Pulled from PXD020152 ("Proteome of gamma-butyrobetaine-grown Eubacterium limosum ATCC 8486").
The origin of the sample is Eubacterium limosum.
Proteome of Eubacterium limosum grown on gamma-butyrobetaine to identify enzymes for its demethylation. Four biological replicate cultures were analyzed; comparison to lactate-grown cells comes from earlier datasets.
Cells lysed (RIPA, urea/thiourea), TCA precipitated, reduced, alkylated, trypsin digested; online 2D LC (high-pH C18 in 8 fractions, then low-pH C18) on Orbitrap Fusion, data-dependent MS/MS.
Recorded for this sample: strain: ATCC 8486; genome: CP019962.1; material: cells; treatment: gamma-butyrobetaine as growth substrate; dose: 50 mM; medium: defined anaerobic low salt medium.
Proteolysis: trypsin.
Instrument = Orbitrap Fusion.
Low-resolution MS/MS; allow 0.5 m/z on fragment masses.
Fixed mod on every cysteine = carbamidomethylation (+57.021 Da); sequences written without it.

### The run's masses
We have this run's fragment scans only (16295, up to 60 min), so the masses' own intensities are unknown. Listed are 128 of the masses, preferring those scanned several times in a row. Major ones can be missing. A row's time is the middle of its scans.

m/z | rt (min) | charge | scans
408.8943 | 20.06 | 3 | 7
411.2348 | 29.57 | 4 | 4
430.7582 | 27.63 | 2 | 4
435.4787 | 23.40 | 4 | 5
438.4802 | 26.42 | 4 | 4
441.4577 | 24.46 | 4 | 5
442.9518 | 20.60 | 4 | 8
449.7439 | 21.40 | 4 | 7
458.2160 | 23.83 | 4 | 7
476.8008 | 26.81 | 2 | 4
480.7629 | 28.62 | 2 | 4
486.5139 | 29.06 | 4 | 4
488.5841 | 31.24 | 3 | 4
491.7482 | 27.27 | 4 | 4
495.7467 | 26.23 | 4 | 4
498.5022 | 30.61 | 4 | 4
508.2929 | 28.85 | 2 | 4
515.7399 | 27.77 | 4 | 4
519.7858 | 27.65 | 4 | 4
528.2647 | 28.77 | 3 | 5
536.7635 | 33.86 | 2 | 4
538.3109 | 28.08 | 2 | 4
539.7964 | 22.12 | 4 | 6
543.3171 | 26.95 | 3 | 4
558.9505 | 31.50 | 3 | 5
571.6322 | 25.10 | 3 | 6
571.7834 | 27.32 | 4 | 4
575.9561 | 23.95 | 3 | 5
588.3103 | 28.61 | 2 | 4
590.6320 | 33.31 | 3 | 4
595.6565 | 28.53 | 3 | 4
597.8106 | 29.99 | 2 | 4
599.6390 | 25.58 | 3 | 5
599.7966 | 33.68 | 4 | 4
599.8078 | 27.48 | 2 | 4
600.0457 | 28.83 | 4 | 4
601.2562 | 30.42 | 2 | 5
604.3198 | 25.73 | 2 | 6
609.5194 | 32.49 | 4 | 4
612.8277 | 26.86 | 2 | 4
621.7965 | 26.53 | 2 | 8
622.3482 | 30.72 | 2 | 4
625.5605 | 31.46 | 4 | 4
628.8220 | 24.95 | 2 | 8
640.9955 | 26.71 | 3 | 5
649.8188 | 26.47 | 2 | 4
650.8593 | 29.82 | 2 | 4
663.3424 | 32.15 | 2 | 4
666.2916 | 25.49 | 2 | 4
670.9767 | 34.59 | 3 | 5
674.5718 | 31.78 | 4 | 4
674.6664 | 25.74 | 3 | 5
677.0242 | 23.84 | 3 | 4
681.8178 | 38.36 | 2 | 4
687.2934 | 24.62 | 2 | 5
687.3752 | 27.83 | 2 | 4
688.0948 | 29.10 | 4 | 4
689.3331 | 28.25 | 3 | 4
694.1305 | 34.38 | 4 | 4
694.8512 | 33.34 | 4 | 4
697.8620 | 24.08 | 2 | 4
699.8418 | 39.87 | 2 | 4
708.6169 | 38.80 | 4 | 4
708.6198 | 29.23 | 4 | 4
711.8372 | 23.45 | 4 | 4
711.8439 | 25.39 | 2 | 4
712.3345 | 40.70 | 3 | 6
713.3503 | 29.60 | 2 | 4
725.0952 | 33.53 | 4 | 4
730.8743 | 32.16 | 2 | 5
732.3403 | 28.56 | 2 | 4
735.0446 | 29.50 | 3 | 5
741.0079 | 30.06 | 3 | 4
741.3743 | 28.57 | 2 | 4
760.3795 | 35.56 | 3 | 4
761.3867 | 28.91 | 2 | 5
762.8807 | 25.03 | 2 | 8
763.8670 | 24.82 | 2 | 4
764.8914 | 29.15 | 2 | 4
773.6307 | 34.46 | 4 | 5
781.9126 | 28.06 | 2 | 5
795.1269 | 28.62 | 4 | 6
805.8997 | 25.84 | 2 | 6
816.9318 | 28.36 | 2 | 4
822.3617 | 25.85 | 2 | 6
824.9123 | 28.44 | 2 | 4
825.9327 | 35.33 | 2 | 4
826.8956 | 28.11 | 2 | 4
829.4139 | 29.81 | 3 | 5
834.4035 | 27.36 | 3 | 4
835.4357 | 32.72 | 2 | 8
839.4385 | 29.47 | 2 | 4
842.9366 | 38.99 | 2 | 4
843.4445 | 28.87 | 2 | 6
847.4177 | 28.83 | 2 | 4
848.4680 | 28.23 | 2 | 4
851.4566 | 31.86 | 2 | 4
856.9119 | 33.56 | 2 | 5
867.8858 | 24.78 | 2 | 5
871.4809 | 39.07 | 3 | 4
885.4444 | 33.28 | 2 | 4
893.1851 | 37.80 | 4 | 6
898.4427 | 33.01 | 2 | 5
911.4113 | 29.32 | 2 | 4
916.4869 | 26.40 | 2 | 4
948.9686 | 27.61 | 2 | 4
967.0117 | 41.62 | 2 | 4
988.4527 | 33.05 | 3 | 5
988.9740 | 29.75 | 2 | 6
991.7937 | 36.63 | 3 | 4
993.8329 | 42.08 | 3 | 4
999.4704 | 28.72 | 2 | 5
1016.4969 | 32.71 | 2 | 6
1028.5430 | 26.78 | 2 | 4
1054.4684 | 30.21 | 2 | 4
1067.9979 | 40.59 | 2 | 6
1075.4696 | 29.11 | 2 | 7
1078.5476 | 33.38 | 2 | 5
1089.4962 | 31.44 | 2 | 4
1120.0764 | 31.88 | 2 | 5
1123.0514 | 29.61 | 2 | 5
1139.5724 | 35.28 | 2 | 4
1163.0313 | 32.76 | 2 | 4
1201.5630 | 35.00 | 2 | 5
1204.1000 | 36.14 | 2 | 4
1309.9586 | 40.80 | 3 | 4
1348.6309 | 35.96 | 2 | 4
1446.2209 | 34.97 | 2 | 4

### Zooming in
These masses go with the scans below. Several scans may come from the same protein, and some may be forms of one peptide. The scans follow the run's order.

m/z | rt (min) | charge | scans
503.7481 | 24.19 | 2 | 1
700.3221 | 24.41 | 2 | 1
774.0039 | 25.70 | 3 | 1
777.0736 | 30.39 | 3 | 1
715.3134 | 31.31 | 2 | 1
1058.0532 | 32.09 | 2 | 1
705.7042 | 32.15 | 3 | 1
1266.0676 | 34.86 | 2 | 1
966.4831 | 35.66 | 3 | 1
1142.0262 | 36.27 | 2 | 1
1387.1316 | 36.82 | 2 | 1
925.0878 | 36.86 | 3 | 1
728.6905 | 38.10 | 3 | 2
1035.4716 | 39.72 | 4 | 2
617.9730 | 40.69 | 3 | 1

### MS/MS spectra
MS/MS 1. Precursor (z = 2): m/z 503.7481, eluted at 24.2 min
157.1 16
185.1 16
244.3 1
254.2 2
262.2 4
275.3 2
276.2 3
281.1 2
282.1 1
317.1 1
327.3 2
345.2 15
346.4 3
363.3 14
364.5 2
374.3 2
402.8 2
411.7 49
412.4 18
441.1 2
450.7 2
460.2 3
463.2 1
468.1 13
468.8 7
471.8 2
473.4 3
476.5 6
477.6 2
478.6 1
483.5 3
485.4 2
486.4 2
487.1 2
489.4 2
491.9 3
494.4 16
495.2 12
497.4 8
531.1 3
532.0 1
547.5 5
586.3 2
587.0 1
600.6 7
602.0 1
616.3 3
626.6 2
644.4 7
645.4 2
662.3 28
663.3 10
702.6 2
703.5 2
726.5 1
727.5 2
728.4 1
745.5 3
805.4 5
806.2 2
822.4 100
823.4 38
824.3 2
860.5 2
Putative peptide: ALCDALTDK
Confidence: firm, 99%
Source protein: Serine hydroxymethyltransferase (glyA, A0AAC9QUD8)
Assignments: 157.1 is a2 | 185.1 is b2 | 262.2 is y2 | 345.2 is b3 | 363.3 is y3 | 411.7 is y7++ | 460.2 is b4 | 468.1 is y8++ | 531.1 is b5 | 532.0 is b5 iso1 | 547.5 is y5 | 616.3 is a6 | 662.3 is y6 | 663.3 is y6 iso1 | 727.5 is b7-H2O | 745.5 is b7 | 805.4 is y7-NH3 | 806.2 is y7-NH3 iso1 | 822.4 is y7 | 823.4 is y7 iso1

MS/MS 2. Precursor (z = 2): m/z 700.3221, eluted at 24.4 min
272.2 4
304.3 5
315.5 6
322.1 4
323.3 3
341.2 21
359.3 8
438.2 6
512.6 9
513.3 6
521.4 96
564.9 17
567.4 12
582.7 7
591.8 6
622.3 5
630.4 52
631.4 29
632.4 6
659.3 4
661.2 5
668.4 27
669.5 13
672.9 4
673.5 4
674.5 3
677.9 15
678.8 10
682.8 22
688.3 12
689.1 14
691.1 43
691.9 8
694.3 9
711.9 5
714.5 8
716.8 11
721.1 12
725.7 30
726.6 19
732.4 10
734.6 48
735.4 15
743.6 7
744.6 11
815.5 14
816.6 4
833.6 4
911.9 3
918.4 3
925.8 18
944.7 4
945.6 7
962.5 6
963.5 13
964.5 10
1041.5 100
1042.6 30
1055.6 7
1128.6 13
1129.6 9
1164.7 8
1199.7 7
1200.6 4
Putative peptide: EAASPEFTEYQK
Confidence: firm, 99%
Source protein: Serine hydroxymethyltransferase (glyA, A0AAC9QUD8)
Assignments: 272.2 is b3 | 341.2 is b4-H2O | 359.3 is b4 | 521.4 is y8++ | 564.9 is y9++ | 567.4 is y4 | 668.4 is y5 | 669.5 is y5 iso1 | 691.1 is p-H2O++ | 714.5 is b7-H2O | 732.4 is b7 | 815.5 is y6 | 816.6 is y6 iso1 | 962.5 is b9 | 1041.5 is y8 | 1042.6 is y8 iso1 | 1128.6 is y9 | 1129.6 is y9 iso1 | 1199.7 is y10 | 1200.6 is y10 iso1

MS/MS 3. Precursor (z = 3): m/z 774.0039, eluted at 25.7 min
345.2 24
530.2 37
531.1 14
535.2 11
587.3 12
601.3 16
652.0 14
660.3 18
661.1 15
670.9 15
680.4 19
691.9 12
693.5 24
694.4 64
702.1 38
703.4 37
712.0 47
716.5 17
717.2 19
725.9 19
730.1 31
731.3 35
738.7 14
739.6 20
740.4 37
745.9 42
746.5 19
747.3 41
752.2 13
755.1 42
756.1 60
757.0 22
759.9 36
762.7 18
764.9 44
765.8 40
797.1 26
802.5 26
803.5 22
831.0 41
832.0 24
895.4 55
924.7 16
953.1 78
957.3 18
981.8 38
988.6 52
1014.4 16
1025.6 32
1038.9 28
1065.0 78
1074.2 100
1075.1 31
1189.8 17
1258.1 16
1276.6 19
Putative peptide: MRGEGDAGEEDEEIAAEDAAVR
Confidence: firm, 99%
Source protein: Peptidase M50 (B2M23_15025, A0AAC9QW47)
Assignments: 345.2 is y3 or b3 | 587.3 is y11++ | 660.3 is y6 | 703.4 is b13++ | 717.2 is b7 | 731.3 is y7 | 759.9 is b14++ | 802.5 is y8 or y15++ | 831.0 is b16++ | 895.4 is y17++ or b17++ | 953.1 is b18++ | 988.6 is y19++ or b19++ | 1014.4 is b10-H2O | 1276.6 is b12

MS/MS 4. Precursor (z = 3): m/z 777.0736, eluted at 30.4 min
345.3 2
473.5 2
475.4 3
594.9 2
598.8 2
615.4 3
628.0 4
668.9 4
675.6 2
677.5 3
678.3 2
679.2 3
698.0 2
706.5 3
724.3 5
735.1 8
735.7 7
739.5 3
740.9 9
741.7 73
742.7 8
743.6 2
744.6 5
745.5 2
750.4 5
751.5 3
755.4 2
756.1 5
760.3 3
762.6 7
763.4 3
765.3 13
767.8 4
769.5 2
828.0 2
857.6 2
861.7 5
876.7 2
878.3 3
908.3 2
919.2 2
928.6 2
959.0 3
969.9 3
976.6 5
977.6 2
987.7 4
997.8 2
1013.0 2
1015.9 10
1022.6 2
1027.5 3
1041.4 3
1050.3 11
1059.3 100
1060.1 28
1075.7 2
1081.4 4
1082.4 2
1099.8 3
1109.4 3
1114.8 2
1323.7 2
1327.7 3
Putative peptide: IVSGGTDNHLM[Oxidation]LVDVSTVGLTGK
Confidence: firm, 99%
Source protein: Serine hydroxymethyltransferase (glyA, A0AAC9QUD8)
Assignments: 475.4 is y5 | 628.0 is b12++ | 675.6 is y7 | 735.1 is b14++ | 762.6 is y8 | 763.4 is y8 iso1 | 861.7 is y9 | 908.3 is y17++ | 1015.9 is y20++ | 1050.3 is y21-H2O++ | 1059.3 is y21++ | 1075.7 is y11

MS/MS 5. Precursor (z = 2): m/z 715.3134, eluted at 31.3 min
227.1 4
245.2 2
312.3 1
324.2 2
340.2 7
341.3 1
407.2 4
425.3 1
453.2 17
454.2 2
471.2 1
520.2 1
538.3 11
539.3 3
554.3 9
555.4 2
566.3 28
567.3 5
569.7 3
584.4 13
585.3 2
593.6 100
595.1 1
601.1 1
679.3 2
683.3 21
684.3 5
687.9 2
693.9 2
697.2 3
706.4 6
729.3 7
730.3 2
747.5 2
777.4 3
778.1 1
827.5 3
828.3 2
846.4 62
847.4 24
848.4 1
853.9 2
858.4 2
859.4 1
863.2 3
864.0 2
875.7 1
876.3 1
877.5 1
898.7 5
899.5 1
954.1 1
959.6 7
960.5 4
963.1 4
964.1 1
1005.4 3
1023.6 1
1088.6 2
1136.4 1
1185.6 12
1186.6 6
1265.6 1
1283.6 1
Putative peptide: EDPEIYEFMEK
Confidence: firm, 99%
Source protein: Serine hydroxymethyltransferase (glyA, A0AAC9QUD8)
Assignments: 227.1 is b2-H2O | 407.2 is y3 | 453.2 is b4-H2O | 454.2 is b4-H2O iso1 | 554.3 is y4 | 555.4 is y4 iso1 | 566.3 is b5-H2O | 567.3 is b5-H2O iso1 | 584.4 is b5 | 585.3 is b5 iso1 | 593.6 is y9++ | 683.3 is y5 | 684.3 is y5 iso1 | 706.4 is p-H2O++ | 729.3 is b6-H2O | 730.3 is b6-H2O iso1 | 747.5 is b6 | 846.4 is y6 | 847.4 is y6 iso1 | 858.4 is b7-H2O | 859.4 is b7-H2O iso1 | 959.6 is y7 | 960.5 is y7 iso1 | 1005.4 is b8-H2O | 1185.6 is y9 | 1186.6 is y9 iso1

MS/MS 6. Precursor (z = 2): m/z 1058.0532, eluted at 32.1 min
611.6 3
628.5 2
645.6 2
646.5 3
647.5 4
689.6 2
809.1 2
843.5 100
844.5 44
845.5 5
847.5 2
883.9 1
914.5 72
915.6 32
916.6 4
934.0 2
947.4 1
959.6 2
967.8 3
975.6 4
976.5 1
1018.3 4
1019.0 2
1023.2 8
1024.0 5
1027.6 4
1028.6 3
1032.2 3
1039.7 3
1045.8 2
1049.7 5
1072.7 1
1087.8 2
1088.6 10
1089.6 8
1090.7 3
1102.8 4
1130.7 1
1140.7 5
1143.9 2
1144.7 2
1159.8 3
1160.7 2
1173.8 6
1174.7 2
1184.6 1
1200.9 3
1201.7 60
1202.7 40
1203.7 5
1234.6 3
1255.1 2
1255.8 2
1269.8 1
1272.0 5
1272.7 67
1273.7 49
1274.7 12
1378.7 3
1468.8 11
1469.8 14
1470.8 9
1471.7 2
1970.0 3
Putative peptide: AVAALEEYQLIAPGEEQGVK
Confidence: good, 90%
Source protein: Zinc metallopeptidase (PTZ04_05815, A0ABT5ULH2)
Assignments: 843.5 is y8 | 844.5 is y8 iso1 | 847.5 is b8 | 914.5 is y9 | 915.6 is y9 iso1 | 975.6 is b9 | 976.5 is b9 iso1 | 1027.6 is y10 | 1088.6 is b10 | 1089.6 is b10 iso1 | 1140.7 is y11 | 1173.8 is a11 | 1201.7 is b11 | 1202.7 is b11 iso1 | 1272.7 is b12 | 1273.7 is b12 iso1

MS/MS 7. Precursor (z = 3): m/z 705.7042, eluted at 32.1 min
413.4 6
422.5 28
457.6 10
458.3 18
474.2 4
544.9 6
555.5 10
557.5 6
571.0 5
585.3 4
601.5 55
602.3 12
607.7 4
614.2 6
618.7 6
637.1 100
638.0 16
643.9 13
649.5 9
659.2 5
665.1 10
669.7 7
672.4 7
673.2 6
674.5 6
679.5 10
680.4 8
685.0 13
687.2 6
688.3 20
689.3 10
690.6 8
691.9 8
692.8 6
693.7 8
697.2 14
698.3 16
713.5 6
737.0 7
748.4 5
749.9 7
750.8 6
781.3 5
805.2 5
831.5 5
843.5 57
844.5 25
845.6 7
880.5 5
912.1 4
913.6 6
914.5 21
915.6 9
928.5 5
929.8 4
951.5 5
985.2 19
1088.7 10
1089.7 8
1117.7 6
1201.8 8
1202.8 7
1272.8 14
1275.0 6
Same neutral mass as scan 6, in a different charge state and at about the same time. The peaks in common include scan 6's b10, b11, b12, y8 and y9.
Putative peptide: AVAALEEYQLIAPGEEQGVK
Confidence: good, 90%
Source protein: Zinc metallopeptidase (PTZ04_05815, A0ABT5ULH2)
Assignments: 422.5 is y8++ | 544.9 is b10++ | 555.5 is b6 | 571.0 is y11++ | 601.5 is b11++ | 637.1 is b12++ | 672.4 is y6-NH3 | 843.5 is y8 | 844.5 is y8 iso1 | 914.5 is y9 | 915.6 is y9 iso1 | 985.2 is b19++ | 1088.7 is b10 | 1089.7 is b10 iso1 | 1201.8 is b11 | 1202.8 is b11 iso1 | 1272.8 is b12

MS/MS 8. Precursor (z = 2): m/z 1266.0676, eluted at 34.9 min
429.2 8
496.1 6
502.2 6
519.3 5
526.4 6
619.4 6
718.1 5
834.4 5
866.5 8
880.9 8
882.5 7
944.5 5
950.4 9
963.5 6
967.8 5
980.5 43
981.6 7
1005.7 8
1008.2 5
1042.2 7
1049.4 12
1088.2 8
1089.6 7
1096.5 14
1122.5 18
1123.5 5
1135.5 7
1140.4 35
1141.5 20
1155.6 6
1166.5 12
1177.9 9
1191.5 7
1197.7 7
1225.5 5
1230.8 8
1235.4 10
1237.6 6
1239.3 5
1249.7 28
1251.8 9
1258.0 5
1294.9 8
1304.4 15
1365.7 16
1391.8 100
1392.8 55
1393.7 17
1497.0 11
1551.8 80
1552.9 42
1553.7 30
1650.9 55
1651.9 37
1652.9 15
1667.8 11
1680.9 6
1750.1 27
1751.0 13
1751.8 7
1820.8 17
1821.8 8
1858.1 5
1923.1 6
Putative peptide: FDGDEFAVVCPGAGEEELEAVYK
Confidence: firm, 99%
Source protein: GGDEF domain-containing protein (B2M23_12115, A0AAC9QV23)
Assignments: 619.4 is y11++ | 834.4 is y7-NH3 | 866.5 is y16-H2O++ | 980.5 is y8 or b9 | 1049.4 is y19++ | 1122.5 is b10-H2O | 1123.5 is b10-H2O iso1 | 1140.4 is b10 | 1141.5 is b10 iso1 | 1166.5 is y10 | 1294.9 is y12 or b12 | 1365.7 is b13 | 1391.8 is y13 | 1392.8 is y13 iso1 | 1551.8 is y14 | 1552.9 is y14 iso1 | 1650.9 is y15 | 1651.9 is y15 iso1 | 1680.9 is b16 | 1750.1 is y16 | 1751.0 is y16 iso1 | 1820.8 is y17 | 1821.8 is y17 iso1 | 1923.1 is b18

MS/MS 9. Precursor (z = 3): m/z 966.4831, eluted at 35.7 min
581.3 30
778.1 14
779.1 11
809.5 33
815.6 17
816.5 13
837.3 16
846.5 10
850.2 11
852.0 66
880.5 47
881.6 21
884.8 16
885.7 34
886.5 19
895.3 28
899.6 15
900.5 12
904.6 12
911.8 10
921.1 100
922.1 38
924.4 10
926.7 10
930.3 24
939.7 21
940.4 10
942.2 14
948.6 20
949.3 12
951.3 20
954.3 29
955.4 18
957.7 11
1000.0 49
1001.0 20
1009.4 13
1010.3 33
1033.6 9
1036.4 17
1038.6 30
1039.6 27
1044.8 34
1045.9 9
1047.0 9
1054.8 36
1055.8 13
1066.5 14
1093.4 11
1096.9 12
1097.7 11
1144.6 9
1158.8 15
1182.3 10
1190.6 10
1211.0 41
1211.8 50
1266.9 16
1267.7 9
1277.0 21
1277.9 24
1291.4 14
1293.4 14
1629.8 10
Putative peptide: none found

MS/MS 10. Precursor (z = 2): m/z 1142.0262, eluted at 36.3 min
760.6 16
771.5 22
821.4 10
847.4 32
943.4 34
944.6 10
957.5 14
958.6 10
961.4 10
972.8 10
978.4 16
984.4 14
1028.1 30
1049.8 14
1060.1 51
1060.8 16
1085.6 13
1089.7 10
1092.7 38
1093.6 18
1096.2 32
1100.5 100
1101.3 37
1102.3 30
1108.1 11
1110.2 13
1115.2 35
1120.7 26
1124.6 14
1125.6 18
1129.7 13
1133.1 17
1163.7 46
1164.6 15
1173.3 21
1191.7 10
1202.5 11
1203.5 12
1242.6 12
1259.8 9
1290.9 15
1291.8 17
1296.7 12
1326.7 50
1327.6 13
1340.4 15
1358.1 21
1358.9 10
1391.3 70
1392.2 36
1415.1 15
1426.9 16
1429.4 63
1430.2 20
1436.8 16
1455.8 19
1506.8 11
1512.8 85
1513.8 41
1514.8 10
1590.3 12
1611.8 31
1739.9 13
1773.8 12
Putative peptide: DISLDQVGEYANMSSYYLSK
Confidence: firm, 99%
Source protein: Stage 0 sporulation protein A homolog (PTZ04_17110, A0ABT5UVI5)
Assignments: 760.6 is y6 | 771.5 is b7 | 847.4 is y7 | 957.5 is b9 | 958.6 is b9 iso1 | 978.4 is y8 | 1028.1 is y18++ | 1092.7 is y9 | 1093.6 is y9 iso1 | 1120.7 is b10 | 1133.1 is p-H2O++ | 1163.7 is y10 | 1164.6 is y10 iso1 | 1191.7 is b11 | 1326.7 is y11 | 1327.6 is y11 iso1 | 1436.8 is b13 | 1455.8 is y12 | 1506.8 is b14-NH3 | 1512.8 is y13 | 1513.8 is y13 iso1 | 1611.8 is y14 | 1739.9 is y15 | 1773.8 is b16

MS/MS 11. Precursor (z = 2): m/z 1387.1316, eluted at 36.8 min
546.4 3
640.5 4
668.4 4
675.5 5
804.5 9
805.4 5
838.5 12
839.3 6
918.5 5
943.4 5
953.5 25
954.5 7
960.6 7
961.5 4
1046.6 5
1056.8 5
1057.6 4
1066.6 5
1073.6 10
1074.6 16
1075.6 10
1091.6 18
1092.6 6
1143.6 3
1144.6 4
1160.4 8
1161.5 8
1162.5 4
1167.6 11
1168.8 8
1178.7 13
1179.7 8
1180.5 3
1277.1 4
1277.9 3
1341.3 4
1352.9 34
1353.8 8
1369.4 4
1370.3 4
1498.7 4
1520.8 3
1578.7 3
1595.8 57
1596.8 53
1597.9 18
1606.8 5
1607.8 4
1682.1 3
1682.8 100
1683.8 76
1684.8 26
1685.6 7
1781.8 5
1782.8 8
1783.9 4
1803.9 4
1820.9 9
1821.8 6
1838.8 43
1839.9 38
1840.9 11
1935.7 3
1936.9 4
Putative peptide: YFNFISYGVSPDSETIDYEELER
Confidence: firm, 99%
Source protein: Serine hydroxymethyltransferase (glyA, A0AAC9QUD8)
Assignments: 546.4 is y4 | 668.4 is b5-NH3 | 675.5 is y5 | 838.5 is y6 | 839.3 is y6 iso1 | 918.5 is b7-NH3 | 953.5 is y7 | 954.5 is y7 iso1 | 1066.6 is y8 | 1073.6 is b9-H2O | 1074.6 is b9-NH3 | 1075.6 is b9-NH3 iso1 | 1091.6 is b9 | 1092.6 is b9 iso1 | 1160.4 is b10-H2O | 1167.6 is y9 | 1178.7 is b10 | 1179.7 is b10 iso1 | 1498.7 is y12 | 1595.8 is y13 | 1596.8 is y13 iso1 | 1606.8 is b14 | 1607.8 is b14 iso1 | 1682.8 is y14 | 1683.8 is y14 iso1 | 1781.8 is y15 | 1803.9 is b16-NH3 | 1820.9 is b16 | 1838.8 is y16 | 1839.9 is y16 iso1

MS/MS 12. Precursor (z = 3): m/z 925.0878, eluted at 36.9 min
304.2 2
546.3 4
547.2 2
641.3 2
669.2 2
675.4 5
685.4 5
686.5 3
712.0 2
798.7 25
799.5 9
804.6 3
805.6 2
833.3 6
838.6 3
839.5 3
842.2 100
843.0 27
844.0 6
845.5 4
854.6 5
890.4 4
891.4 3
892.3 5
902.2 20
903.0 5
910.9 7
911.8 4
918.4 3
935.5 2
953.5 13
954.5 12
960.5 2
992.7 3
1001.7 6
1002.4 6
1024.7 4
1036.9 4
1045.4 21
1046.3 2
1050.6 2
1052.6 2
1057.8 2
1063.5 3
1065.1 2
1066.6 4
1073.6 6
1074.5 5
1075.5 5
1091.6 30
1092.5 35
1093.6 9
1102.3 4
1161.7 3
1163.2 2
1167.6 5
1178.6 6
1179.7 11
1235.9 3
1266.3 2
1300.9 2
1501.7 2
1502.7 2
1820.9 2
Same neutral mass as scan 11, in a different charge state and at about the same time. Recurring here: scan 11's b9, b10, y4, y5, y6, y7, y8 and y9.
Putative peptide: YFNFISYGVSPDSETIDYEELER
Confidence: firm, 99%
Source protein: Serine hydroxymethyltransferase (glyA, A0AAC9QUD8)
Assignments: 304.2 is y2 | 546.3 is y4 | 547.2 is y4 iso1 | 675.4 is y5 | 685.4 is b5 | 686.5 is b5 iso1 | 798.7 is y13++ | 838.6 is y6 | 842.2 is y14++ | 845.5 is b15-H2O++ | 854.6 is b15++ | 902.2 is b16-H2O++ | 953.5 is y7 | 1001.7 is y17++ | 1045.4 is y18++ | 1066.6 is y8 | 1073.6 is b9-H2O | 1091.6 is b9 | 1092.5 is y19-H2O++ | 1161.7 is b10-NH3 | 1167.6 is y9 | 1178.6 is b10

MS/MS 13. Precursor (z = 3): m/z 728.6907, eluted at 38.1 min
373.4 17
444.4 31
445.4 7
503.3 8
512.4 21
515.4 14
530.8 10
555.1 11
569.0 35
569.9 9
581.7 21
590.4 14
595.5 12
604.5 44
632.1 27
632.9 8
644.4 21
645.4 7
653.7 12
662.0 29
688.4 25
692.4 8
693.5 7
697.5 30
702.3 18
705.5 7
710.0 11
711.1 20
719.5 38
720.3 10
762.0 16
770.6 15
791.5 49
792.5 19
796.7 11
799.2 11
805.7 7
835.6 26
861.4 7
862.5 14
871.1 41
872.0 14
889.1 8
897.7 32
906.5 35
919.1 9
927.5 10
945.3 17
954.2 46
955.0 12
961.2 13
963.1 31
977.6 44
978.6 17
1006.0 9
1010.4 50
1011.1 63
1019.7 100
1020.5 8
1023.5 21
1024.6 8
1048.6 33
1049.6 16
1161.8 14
Putative peptide: GMKEEDM[Oxidation]SVIADAFEAALIK
Confidence: fair, 65%
Lower-ranked matches: GM[Oxidation]KEEDMSVIADAFEAALIK (speculative, 35%)
Source protein: Serine hydroxymethyltransferase (glyA, A0AAC9QUD8)
Assignments (best match): 373.4 is y3 | 444.4 is y4 | 445.4 is y4 iso1 | 512.4 is b9++ | 515.4 is y5 | 569.0 is b10++ | 581.7 is y11++ | 595.5 is b11-H2O++ | 604.5 is b11++ | 644.4 is y6 | 645.4 is y6 iso1 | 662.0 is b12++ | 688.4 is b13-H2O++ | 697.5 is b13++ | 762.0 is b14-H2O++ | 791.5 is y7 | 792.5 is y7 iso1 | 805.7 is y15++ | 835.6 is b15++ | 862.5 is y8 | 871.1 is b16++ | 897.7 is b17-H2O++ | 906.5 is b17++ | 963.1 is b18++ | 977.6 is y9 | 978.6 is y9 iso1 | 1019.7 is b19++ | 1023.5 is b9 | 1024.6 is b9 iso1 | 1048.6 is y10 | 1049.6 is y10 iso1 | 1161.8 is y11

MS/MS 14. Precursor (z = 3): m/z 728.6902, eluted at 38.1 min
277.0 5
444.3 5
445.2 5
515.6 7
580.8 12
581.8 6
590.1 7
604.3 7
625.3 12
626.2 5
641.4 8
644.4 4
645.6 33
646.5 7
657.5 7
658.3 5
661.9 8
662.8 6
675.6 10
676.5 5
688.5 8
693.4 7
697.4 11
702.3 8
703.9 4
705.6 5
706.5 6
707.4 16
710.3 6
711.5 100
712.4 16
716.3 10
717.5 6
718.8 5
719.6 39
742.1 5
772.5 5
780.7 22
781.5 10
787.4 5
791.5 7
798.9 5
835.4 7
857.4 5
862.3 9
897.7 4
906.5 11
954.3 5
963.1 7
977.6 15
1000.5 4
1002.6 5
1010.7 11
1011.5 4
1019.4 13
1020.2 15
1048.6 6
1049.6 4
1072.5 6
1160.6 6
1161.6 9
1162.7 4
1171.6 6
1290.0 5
Putative peptide: GM[Oxidation]KEEDMSVIADAFEAALIK
Confidence: fair, 70%
Lower-ranked matches: GMKEEDM[Oxidation]SVIADAFEAALIK (speculative, 25%)
Source protein: Serine hydroxymethyltransferase (glyA, A0AAC9QUD8)
Assignments (best match): 444.3 is y4 | 445.2 is b4-NH3 | 604.3 is b11++ | 644.4 is y6 | 661.9 is b12++ | 697.4 is b13++ | 791.5 is y7 | 835.4 is b15++ | 906.5 is b17++ | 963.1 is b18++ | 977.6 is y9 | 1010.7 is b19-H2O++ | 1019.4 is b19++ | 1048.6 is y10 | 1049.6 is y10 iso1 | 1161.6 is y11 | 1162.7 is y11 iso1

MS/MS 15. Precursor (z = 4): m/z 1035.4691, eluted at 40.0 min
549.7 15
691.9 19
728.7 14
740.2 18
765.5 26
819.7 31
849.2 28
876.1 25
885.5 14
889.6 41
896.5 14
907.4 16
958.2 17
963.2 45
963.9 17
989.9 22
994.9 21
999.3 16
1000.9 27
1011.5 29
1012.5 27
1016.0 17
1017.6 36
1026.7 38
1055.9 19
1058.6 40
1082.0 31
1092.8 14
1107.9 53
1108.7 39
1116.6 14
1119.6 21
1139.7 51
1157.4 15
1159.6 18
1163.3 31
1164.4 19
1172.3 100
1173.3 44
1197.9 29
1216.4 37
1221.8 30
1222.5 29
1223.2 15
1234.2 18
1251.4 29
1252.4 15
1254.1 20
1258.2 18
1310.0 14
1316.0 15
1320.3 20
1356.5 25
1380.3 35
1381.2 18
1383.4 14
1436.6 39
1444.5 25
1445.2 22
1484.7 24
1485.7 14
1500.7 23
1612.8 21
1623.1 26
Putative peptide: unidentified

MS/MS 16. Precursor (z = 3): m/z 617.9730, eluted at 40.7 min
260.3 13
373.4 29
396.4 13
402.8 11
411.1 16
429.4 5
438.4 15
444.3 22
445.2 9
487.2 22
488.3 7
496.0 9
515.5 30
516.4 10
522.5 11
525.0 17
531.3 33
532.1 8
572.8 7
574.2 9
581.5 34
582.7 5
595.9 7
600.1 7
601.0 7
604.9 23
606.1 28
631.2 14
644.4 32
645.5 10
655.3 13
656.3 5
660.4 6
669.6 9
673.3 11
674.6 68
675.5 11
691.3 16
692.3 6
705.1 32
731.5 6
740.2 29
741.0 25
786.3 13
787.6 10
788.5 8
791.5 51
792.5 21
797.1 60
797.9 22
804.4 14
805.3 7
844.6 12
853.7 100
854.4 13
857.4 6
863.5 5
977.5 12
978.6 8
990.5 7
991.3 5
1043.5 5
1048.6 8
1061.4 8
Putative peptide: EEDMSVIADAFEAALIK
Confidence: firm, 99%
Source protein: Serine hydroxymethyltransferase (glyA, A0AAC9QUD8)
Assignments: 260.3 is y2 | 373.4 is y3 | 396.4 is y7++ | 429.4 is b8-H2O++ | 438.4 is b8++ | 444.3 is y4 | 496.0 is b9++ | 515.5 is y5 | 516.4 is y5 iso1 | 525.0 is y10++ | 531.3 is b10++ | 574.2 is b5-H2O | 581.5 is y11++ | 595.9 is b11-H2O++ | 604.9 is b11++ | 631.2 is y12++ | 644.4 is y6 | 645.5 is y6 iso1 | 660.4 is b12-H2O++ | 669.6 is b12++ | 673.3 is b6-H2O | 674.6 is y13++ | 691.3 is b6 | 692.3 is b6 iso1 | 705.1 is b13++ | 740.2 is b14++ or y14++ | 786.3 is b7-H2O | 791.5 is y7 | 792.5 is y7 iso1 | 797.1 is b15++ | 804.4 is b7 | 805.3 is b7 iso1 | 844.6 is b16-H2O++ or y8-H2O | 853.7 is b16++ | 857.4 is b8-H2O | 977.5 is y9 | 978.6 is y9 iso1 | 990.5 is b9 | 991.3 is b9 iso1 | 1043.5 is b10-H2O | 1048.6 is y10 | 1061.4 is b10

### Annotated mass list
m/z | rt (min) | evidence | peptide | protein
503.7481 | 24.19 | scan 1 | ALCDALTDK | glyA
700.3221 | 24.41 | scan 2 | EAASPEFTEYQK | glyA
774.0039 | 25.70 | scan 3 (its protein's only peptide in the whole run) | MRGEGDAGEEDEEIAAEDAAVR | Peptidase M50 (A0AAC9QW47) (rests on one peptide)
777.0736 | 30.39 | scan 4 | IVSGGTDNHLM[Oxidation]LVDVSTVGLTGK | glyA
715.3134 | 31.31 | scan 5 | EDPEIYEFMEK | glyA
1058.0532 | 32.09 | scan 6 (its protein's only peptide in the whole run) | AVAALEEYQLIAPGEEQGVK | Zinc metallopeptidase (A0ABT5ULH2) (rests on one peptide)
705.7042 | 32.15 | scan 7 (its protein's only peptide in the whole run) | AVAALEEYQLIAPGEEQGVK | Zinc metallopeptidase (A0ABT5ULH2) (rests on one peptide)
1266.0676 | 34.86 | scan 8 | FDGDEFAVVCPGAGEEELEAVYK | GGDEF domain-containing protein (A0AAC9QV23)
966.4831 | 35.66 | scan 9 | unknown | -
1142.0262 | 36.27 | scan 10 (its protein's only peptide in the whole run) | DISLDQVGEYANMSSYYLSK | Stage 0 sporulation protein A homolog (A0ABT5UVI5) (rests on one peptide)
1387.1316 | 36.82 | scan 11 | YFNFISYGVSPDSETIDYEELER | glyA
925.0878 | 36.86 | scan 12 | YFNFISYGVSPDSETIDYEELER | glyA
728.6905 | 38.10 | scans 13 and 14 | GM[Oxidation]KEEDMSVIADAFEAALIK (site uncertain) | glyA
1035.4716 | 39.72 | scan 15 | unknown | -
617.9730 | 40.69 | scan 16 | EEDMSVIADAFEAALIK | glyA

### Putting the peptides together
- Scans 1, 2, 4, 5, 11, 12, 13, 14 and 16: 7 peptides of Serine hydroxymethyltransferase (glyA, A0AAC9QUD8). These scans cover residues 9-19, 137-159, 274-285, 293-301, 305-327 and 369-388 of its 409 residues.